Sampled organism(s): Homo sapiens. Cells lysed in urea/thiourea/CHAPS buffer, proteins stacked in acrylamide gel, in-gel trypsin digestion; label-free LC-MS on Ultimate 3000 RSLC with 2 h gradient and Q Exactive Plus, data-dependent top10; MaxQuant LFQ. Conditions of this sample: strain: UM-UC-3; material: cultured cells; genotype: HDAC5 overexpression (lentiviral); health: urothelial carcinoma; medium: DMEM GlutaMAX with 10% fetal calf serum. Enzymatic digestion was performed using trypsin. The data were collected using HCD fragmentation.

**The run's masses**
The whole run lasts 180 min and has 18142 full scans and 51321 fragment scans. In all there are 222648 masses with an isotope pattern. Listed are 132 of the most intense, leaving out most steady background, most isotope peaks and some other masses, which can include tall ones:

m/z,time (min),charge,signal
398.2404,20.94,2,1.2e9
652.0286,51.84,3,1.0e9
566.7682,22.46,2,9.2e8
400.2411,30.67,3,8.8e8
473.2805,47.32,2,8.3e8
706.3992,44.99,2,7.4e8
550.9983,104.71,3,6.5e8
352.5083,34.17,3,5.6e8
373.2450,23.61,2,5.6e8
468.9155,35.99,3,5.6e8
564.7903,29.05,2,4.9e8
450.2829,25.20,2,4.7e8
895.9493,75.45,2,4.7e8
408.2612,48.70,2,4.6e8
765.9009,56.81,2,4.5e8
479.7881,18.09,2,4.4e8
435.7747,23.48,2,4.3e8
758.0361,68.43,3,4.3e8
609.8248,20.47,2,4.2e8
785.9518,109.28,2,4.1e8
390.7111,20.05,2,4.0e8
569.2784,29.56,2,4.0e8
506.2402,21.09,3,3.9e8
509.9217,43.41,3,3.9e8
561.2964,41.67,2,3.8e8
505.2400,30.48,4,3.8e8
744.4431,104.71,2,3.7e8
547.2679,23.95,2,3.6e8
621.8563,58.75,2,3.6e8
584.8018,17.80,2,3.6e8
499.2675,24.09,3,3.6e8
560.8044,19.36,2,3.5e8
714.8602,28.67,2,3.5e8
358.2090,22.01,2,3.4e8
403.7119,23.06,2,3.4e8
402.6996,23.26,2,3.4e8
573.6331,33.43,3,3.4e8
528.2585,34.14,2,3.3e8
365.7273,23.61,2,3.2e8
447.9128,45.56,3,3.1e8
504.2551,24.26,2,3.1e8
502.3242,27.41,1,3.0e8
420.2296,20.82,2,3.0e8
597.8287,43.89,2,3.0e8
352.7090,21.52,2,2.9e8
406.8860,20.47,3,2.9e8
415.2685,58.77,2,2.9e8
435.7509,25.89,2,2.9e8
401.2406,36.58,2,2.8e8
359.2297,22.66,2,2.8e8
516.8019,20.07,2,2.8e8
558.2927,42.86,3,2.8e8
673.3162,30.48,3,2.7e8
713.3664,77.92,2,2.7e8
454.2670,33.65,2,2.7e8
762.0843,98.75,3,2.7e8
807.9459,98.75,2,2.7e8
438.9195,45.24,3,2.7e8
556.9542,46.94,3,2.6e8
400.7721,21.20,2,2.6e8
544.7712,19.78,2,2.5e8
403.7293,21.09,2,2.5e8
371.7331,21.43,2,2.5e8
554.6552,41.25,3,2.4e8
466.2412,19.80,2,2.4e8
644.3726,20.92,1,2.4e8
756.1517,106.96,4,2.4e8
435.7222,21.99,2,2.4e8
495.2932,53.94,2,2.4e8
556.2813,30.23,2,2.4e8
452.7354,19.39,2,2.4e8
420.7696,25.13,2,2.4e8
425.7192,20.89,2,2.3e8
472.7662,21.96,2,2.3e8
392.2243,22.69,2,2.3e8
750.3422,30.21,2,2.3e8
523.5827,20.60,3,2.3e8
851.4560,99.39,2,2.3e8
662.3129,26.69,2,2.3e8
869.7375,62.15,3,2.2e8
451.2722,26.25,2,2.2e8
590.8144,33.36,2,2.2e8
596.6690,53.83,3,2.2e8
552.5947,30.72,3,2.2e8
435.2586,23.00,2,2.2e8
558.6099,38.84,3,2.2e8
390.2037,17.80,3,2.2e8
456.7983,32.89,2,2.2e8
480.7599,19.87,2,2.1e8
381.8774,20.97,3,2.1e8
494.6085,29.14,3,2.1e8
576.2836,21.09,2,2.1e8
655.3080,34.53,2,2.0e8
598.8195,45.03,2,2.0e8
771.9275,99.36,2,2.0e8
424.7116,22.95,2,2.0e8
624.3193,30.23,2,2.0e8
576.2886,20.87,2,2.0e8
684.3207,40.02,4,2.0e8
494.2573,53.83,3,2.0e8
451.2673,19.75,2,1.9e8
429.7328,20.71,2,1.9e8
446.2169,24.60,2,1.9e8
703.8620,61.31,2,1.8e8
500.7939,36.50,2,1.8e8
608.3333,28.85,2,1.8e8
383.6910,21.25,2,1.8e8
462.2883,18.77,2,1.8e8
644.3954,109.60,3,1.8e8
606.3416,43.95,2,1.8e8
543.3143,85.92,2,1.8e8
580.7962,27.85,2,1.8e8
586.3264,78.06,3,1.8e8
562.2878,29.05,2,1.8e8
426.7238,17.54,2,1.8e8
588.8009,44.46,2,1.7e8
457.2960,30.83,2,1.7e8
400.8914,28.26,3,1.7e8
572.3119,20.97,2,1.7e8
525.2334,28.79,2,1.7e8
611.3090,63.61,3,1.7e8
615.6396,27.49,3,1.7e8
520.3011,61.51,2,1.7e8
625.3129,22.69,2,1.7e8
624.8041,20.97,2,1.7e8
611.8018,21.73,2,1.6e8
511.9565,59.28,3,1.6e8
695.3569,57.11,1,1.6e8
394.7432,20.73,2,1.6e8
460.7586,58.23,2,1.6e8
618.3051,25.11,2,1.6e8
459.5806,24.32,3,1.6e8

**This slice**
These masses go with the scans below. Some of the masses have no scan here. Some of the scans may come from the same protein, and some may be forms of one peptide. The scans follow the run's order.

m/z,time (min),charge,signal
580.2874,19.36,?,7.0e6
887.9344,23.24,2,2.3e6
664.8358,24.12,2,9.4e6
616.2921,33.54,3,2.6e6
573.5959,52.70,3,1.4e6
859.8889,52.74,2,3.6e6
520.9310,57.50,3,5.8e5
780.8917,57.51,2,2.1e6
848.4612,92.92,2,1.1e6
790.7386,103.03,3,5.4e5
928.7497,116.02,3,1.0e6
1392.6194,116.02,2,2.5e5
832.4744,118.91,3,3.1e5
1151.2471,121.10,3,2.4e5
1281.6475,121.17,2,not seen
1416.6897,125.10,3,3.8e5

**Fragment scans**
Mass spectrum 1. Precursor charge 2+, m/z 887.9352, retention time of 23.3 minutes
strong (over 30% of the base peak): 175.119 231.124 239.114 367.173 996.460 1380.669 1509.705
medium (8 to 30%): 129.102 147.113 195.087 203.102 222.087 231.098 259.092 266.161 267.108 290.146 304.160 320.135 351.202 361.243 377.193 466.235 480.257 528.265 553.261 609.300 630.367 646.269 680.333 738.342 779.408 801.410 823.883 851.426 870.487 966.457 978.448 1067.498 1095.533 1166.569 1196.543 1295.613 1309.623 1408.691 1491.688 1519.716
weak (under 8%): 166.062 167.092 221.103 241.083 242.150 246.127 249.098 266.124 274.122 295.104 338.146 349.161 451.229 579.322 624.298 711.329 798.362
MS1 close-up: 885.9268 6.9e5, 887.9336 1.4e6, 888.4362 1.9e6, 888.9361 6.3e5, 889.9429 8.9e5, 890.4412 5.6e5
Marked peaks: 147.11 = y1 +K; 351.20 = y3 +GF; 466.24 = y4 +D; 553.26 = y5 +S; 624.30 = y6 +A; 711.33 = y7 +S; 798.36 = y8 +S; 996.46 = y10 +PT; 1095.53 = y11 +V; 1166.57 = y12 +A; 1295.61 = y13 +E; 1408.69 = y14 +I; 239.11 = b2 +TH; 367.17 = b3 +Q; 480.26 = b4 +I; 609.30 = b5 +E; 680.33 = b6 +A; 779.41 = b7 +V; 1309.62 = b13; 129.10 = y1-H2O; 978.45 = y10-H2O; 1519.72 = y15-NH3; 221.10 = b2-H2O; 349.16 = b3-H2O; 242.15 = int(QI); 266.12 = int(HQ)
Best hit: THQIEAVPTSSASDGFK
Match probability: 99%
Source protein: Sterol carrier protein 2 (SCP2, P22307)

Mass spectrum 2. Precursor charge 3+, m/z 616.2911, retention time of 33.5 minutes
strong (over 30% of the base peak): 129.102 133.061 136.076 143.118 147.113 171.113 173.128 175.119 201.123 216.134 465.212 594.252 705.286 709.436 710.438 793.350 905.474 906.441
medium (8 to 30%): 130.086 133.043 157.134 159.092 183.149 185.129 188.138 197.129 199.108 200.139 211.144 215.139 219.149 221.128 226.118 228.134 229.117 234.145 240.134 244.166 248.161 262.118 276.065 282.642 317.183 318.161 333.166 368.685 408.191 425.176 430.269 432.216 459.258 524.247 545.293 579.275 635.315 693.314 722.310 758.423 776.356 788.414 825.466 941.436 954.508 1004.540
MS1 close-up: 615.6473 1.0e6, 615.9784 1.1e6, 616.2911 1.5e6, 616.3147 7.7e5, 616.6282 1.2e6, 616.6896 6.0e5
Marked peaks: 147.11 = y1 +K; 248.16 = y2 +T; 408.19 = y3 +C[+57.0215]; 465.21 = y4 +G; 594.25 = y5 +E; 722.31 = y6 +Q; 793.35 = y7 +A; 906.44 = y8 +L; 317.18 = b3 +KTS; 159.09 = b3^2+; 432.22 = b4 +D; 579.28 = b5 +F; 693.31 = b6 +N; 941.44 = b8 +TF; 129.10 = y1-H2O; 130.09 = y1-NH3; 705.29 = y6-NH3; 776.36 = b7-H2O; 133.04 = Imm-C(cam)
Best hit: KTSDFNTFLAQEGC[+57.0215]TK
Match probability: 99%
Source protein: Cysteine and histidine-rich domain-containing protein 1 (CHORDC1, Q9UHD1)

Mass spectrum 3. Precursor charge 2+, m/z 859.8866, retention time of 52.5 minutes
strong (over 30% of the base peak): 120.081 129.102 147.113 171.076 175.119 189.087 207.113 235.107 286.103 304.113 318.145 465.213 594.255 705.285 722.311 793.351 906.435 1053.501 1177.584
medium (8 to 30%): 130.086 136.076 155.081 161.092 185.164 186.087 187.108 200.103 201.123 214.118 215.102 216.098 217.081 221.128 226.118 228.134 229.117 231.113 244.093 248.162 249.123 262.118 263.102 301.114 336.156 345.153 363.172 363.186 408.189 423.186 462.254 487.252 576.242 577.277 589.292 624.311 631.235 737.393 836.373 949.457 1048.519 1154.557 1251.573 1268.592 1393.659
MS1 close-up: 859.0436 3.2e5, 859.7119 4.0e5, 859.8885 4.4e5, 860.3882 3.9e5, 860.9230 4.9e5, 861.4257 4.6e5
Relative to scan 2, this peptide measures about 128.09 Da lighter. The peaks in common include scan 2's y1, y2, y3, y4, y5, y6, y7 and y8. Moved by the same mass: that scan's b3 to 189.09 (b2 here).
Marked peaks: 147.11 = y1 +K; 248.16 = y2 +T; 408.19 = y3 +C[+57.0215]; 465.21 = y4 +G; 594.26 = y5 +E; 722.31 = y6 +Q; 793.35 = y7 +A; 906.44 = y8 +L; 1053.50 = y9 +F; 1154.56 = y10 +T; 1268.59 = y11 +N; 189.09 = b2 +TS; 304.11 = b3 +D; 129.10 = y1-H2O; 130.09 = y1-NH3; 576.24 = y5-H2O; 705.29 = y6-NH3; 1251.57 = y11-NH3; 171.08 = b2-H2O; 286.10 = b3-H2O; 161.09 = a2; 200.10 = int(AQ); 216.10 = int(NT); 221.13 = int(TF-CO); 231.11 = int(TF-H2O); 235.11 = int(DF-CO); 249.12 = int(TF); 262.12 = int(FN); 263.10 = int(DF); 120.08 = Imm-F
Best hit: TSDFNTFLAQEGC[+57.0215]TK
Match probability: 99%
Source protein: Cysteine and histidine-rich domain-containing protein 1 (CHORDC1, Q9UHD1)

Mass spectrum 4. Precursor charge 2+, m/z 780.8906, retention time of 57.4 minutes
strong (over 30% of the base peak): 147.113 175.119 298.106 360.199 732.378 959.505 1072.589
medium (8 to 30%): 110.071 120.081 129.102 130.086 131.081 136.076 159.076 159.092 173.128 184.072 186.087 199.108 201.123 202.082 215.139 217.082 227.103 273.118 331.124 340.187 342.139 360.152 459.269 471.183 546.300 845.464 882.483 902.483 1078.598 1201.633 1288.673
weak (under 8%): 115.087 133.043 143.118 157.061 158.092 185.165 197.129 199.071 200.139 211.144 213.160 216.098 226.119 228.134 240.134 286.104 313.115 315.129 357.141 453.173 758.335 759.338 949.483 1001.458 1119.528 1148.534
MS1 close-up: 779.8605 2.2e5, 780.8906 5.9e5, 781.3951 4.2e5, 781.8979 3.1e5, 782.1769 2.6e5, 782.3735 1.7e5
Marked peaks: 175.12 = y1 +R; 360.20 = y3 +GQ; 459.27 = y4 +V; 546.30 = y5 +S; 732.38 = y6 +W; 845.46 = y7 +I; 902.48 = y8 +G; 959.51 = y9 +G; 1072.59 = y10 +L; 1201.63 = y11 +E; 1288.67 = y12 +S; 159.08 = b2 +SA; 273.12 = b3 +N; 360.15 = b4 +S; 158.09 = y1-NH3; 342.14 = b4-H2O; 471.18 = b5-H2O; 131.08 = a2; 184.07 = int(NS-H2O); 186.09 = int(AN); 199.07 = int(SE-H2O); 202.08 = int(NS); 217.08 = int(SE); 228.13 = int(LGG); 313.12 = int(NSE-H2O); 331.12 = int(NSE); 159.09 = Imm-W
Best hit: SANSELGGIWSVGQR
Match probability: 99%
Source protein: COP9 signalosome complex subunit 8 (COPS8, Q99627)

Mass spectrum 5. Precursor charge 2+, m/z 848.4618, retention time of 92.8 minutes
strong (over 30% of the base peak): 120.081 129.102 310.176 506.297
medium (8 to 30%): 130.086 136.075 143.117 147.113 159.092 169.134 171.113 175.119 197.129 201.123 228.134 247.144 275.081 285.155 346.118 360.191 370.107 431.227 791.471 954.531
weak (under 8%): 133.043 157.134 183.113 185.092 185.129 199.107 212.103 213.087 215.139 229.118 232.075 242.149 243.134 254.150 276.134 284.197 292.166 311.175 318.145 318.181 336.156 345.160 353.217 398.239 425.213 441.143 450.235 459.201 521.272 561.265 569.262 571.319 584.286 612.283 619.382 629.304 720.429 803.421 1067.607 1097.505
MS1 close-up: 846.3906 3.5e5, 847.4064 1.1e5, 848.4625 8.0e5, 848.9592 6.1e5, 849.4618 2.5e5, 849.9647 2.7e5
Marked peaks: 147.11 = y1 +K; 310.18 = y2 +Y; 506.30 = y4 +PV; 619.38 = y5 +I; 720.43 = y6 +T; 791.47 = y7 +A; 954.53 = y8 +Y; 1067.61 = y9 +I; 171.11 = b2 +LG; 284.20 = b3 +L; 398.24 = b4 +N; 629.30 = b6 +C[+57.0215]A; 129.10 = y1-H2O; 130.09 = y1-NH3; 292.17 = y2-H2O; 612.28 = b6-NH3; 143.12 = a2; 157.13 = int(AI-CO); 169.13 = int(PV-CO); 185.13 = int(AI); 197.13 = int(PV); 215.14 = int(TI); 228.13 = int(LN); 232.08 = int(C[+57.0215]A); 275.08 = int(NC[+57.0215]); 285.16 = int(GLN); 318.15 = int(YAT-H2O); 336.16 = int(YAT); 345.16 = int(C[+57.0215]AI); 346.12 = int(NC[+57.0215]A); 360.19 = int(PVY); 459.20 = int(LNC[+57.0215]A); 133.04 = Imm-C(cam); 136.08 = Imm-Y
Best hit: LGLNC[+57.0215]AIYATIPVYK
Match probability: 99%
Source protein: Cleavage and polyadenylation specificity factor subunit 2 (CPSF2, Q9P2I0)

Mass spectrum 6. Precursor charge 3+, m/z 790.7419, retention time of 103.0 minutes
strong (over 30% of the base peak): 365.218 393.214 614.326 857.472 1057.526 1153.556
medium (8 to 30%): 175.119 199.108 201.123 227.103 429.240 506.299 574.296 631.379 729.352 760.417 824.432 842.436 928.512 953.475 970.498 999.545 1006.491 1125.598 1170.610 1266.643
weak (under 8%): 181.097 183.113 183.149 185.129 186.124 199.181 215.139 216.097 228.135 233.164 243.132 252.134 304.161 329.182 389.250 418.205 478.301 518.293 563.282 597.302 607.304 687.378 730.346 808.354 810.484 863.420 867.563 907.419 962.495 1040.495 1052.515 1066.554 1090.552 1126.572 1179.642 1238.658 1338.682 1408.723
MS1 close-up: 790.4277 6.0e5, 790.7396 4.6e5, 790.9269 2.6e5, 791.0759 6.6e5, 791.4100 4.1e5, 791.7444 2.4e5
Marked peaks: nothing assigned
Best hit: none found
Some peaks fit a peptide that may have been co-isolated: KFDVNTSAVQVLIEHIGNLDR [z=3] - 175.12 = y1; 574.30 = y5; 687.38 = y6; 824.43 = y7; 863.42 = b8; 953.48 = y8; 962.50 = b9; 1090.55 = b10; 1179.64 = y10

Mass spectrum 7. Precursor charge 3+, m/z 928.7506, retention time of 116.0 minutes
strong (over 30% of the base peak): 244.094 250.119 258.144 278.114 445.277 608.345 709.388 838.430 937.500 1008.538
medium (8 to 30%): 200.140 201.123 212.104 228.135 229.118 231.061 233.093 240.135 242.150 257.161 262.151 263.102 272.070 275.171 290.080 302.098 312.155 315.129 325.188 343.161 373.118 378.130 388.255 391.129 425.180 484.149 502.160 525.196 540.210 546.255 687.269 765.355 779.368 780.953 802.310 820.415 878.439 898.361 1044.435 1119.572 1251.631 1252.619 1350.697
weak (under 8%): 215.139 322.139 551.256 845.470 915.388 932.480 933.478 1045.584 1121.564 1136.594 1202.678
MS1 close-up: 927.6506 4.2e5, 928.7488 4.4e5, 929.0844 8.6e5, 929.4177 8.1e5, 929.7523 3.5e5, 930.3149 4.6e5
Marked peaks: 275.17 = y2 +QK; 388.26 = y3 +L; 445.28 = y4 +G; 608.35 = y5 +Y; 709.39 = y6 +T; 838.43 = y7 +E; 937.50 = y8 +V; 1008.54 = y9 +A; 1136.59 = y10 +Q; 1251.63 = y11 +D; 1350.70 = y12 +V; 278.11 = b2 +NY; 425.18 = b3 +F; 540.21 = b4 +D; 687.27 = b5 +F; 802.31 = b6 +D; 915.39 = b7 +L; 1044.44 = b8 +E; 257.16 = y2-H2O; 258.14 = y2-NH3; 820.42 = y7-H2O; 1119.57 = y10-NH3; 898.36 = b7-NH3; 250.12 = a2; 201.12 = int(TV); 229.12 = int(DL); 242.15 = int(LQ); 244.09 = int(DQ); 263.10 = int(FD); 272.07 = int(EC[+57.0215]-H2O); 290.08 = int(EC[+57.0215]); 315.13 = int(DQA); 322.14 = int(TYG); 343.16 = int(VDQ); 373.12 = int(C[+57.0215]ET-H2O); 378.13 = int(DFD); 391.13 = int(C[+57.0215]ET); 525.20 = int(FDFD)
Best hit: NYFDFDLEC[+57.0215]ETVDQAVETYGLQK
Match probability: 99%
Source protein: Clustered mitochondria protein homolog (CLUH, O75153)

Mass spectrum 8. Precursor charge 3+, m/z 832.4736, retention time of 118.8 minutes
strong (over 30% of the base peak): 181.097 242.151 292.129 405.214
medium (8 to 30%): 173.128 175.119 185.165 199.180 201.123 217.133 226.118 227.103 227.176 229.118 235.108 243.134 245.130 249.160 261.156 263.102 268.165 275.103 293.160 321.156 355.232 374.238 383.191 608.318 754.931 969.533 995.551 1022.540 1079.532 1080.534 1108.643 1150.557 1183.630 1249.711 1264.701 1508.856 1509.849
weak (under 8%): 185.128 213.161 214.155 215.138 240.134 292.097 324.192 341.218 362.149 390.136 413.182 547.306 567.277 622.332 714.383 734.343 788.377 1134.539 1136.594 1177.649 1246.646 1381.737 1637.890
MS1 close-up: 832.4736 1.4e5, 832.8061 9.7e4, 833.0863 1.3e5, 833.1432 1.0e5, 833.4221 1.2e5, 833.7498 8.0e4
Marked peaks: 261.16 = y2 +NK; 374.24 = y3 +L; 995.55 = y8; 1108.64 = y9 +I; 1508.86 = y13; 754.93 = y13^2+; 1637.89 = y14 +E; 292.13 = b2 +YQ; 405.21 = b3 +L; 275.10 = b2-NH3; 969.53 = b8-H2O; 341.22 = int(QLV); 355.23 = int(QLL); 1509.85 = y13 isotope
Best hit: YQLLQLVEPFGVISNH[+57.0215]LILNK
Match probability: 35%
Source protein: Matrin-3 (MATR3, P43243), if the peptide is right

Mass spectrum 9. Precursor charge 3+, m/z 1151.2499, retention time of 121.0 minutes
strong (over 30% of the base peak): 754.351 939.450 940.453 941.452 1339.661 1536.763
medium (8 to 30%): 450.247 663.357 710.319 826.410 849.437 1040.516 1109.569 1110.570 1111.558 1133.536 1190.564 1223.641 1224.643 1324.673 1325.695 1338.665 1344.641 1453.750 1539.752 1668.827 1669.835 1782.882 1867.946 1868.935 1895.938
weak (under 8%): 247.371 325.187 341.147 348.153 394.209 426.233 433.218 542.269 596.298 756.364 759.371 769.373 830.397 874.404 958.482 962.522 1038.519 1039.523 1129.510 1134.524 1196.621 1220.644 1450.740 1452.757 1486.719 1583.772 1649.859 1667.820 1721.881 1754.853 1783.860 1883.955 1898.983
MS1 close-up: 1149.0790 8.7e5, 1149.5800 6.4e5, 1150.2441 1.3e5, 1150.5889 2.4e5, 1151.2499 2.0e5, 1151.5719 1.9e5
Marked peaks: nothing assigned
Best hit: no peptide assigned

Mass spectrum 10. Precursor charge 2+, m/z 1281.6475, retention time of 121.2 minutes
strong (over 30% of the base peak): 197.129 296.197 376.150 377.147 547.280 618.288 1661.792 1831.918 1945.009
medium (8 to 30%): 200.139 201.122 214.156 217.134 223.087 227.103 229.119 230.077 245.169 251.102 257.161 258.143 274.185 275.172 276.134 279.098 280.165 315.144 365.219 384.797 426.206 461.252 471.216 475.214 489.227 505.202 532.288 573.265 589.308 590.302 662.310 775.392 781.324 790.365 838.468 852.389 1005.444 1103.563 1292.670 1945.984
Marked peaks: 274.19 = y2 +VR; 547.28 = y5 +SGE; 662.31 = y6 +D; 790.37 = y7 +Q; 1103.56 = y10 +SLL; 1661.79 = y15; 1831.92 = y17 +GI; 1945.01 = y18 +I; 230.08 = b2 +ND; 377.15 = b3 +F; 505.20 = b4 +Q; 618.29 = b5 +L; 257.16 = y2-NH3; 201.12 = int(LS); 229.12 = int(EV); 276.13 = int(FQ)
Best hit: NDFQLIGIQD[-18.0106]GYLSLLQDSGEVR
Match probability: 80%
Source protein: Eukaryotic translation initiation factor 5A-1 (EIF5A, P63241), if the peptide is right

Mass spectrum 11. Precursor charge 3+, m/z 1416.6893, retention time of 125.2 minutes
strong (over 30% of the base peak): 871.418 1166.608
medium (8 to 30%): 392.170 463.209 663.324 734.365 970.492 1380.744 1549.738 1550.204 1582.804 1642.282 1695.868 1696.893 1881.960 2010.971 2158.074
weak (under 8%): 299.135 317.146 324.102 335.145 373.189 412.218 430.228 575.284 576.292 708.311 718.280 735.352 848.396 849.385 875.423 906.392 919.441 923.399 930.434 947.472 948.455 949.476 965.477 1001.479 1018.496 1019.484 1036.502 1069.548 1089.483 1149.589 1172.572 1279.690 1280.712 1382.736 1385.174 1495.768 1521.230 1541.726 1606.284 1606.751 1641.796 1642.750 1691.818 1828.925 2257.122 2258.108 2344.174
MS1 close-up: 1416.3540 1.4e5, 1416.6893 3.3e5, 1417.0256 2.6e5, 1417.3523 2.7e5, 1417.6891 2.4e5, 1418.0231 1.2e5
Marked peaks: 335.15 = y2 +C[+57.0215]R; 392.17 = y3 +G; 463.21 = y4 +A; 576.29 = y5 +I; 663.32 = y6 +S; 734.37 = y7 +A; 871.42 = y8 +H; 970.49 = y9 +V; 1069.55 = y10 +V; 1166.61 = y11 +P; 1279.69 = y12 +I; 1380.74 = y13 +T; 1495.77 = y14 +D; 1582.80 = y15 +S; 1695.87 = y16 +L; 1881.96 = y18 +GE; 2010.97 = y19 +E; 2158.07 = y20 +F; 2257.12 = y21 +V; 2344.17 = y22 +S; 1172.57 = y22^2+; 1385.17 = y25^2+ +N[+0.9840]FY; 1550.20 = y29^2+; 1606.75 = y30^2+ +I; 1642.28 = y31^2+ +A; 1691.82 = y32^2+ +V; 430.23 = b4; 965.48 = b8; 1036.50 = b9 +A; 1149.59 = b10 +I; 1541.73 = y29-NH3^2+; 412.22 = b4-H2O; 575.28 = b5-H2O; 848.40 = b7-H2O; 849.39 = b7-NH3; 947.47 = b8-H2O; 948.46 = b8-NH3; 1018.50 = b9-H2O; 1019.48 = b9-NH3; 299.14 = int(TNT-H2O); 317.15 = int(TNT); 324.10 = int(YC[+57.0215]); 373.19 = int(C[+57.0215]LV); 2258.11 = y21 isotope
Best hit: LTNTYC[+57.0215]LVAIGGSEN[+0.9840]FYSVFEGELSDTIPVVHASIAGC[+57.0215]R
Match probability: 60%
Other contenders: LTNTYC[+57.0215]LVAIGGSENFYSVFEGELSDTIPVVHASIAGC[+57.0215]R with an M+1 precursor, 30%
The extra dalton could be deamidation or an isotope peak.
Source protein: Eukaryotic translation initiation factor 6 (EIF6, P56537)

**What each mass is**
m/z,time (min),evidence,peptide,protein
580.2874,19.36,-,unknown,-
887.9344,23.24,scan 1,THQIEAVPTSSASDGFK,SCP2
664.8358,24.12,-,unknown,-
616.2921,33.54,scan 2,KTSDFNTFLAQEGC[+57.0215]TK,CHORDC1
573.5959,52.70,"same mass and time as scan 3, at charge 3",TSDFNTFLAQEGC[+57.0215]TK,CHORDC1
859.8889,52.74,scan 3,TSDFNTFLAQEGC[+57.0215]TK,CHORDC1
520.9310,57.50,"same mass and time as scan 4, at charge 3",SANSELGGIWSVGQR,COPS8
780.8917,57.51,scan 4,SANSELGGIWSVGQR,COPS8
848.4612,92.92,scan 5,LGLNC[+57.0215]AIYATIPVYK,CPSF2
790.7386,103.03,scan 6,unknown,-
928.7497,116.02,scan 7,NYFDFDLEC[+57.0215]ETVDQAVETYGLQK,CLUH
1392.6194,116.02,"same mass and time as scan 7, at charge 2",NYFDFDLEC[+57.0215]ETVDQAVETYGLQK,CLUH
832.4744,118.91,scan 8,YQLLQLVEPFGVISNH[+57.0215]LILNK (only a guess),"MATR3, if the peptide is right"
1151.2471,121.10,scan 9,unknown,-
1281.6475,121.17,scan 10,NDFQLIGIQD[-18.0106]GYLSLLQDSGEVR (uncertain),"EIF5A, if the peptide is right"
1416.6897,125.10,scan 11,LTNTYC[+57.0215]LVAIGGSEN[+0.9840]FYSVFEGELSDTIPVVHASIAGC[+57.0215]R (uncertain),EIF6

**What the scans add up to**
- Scans 2 and 3: 2 peptides of Cysteine and histidine-rich domain-containing protein 1 (CHORDC1, Q9UHD1). These scans cover residues 198-213 of its 332 residues.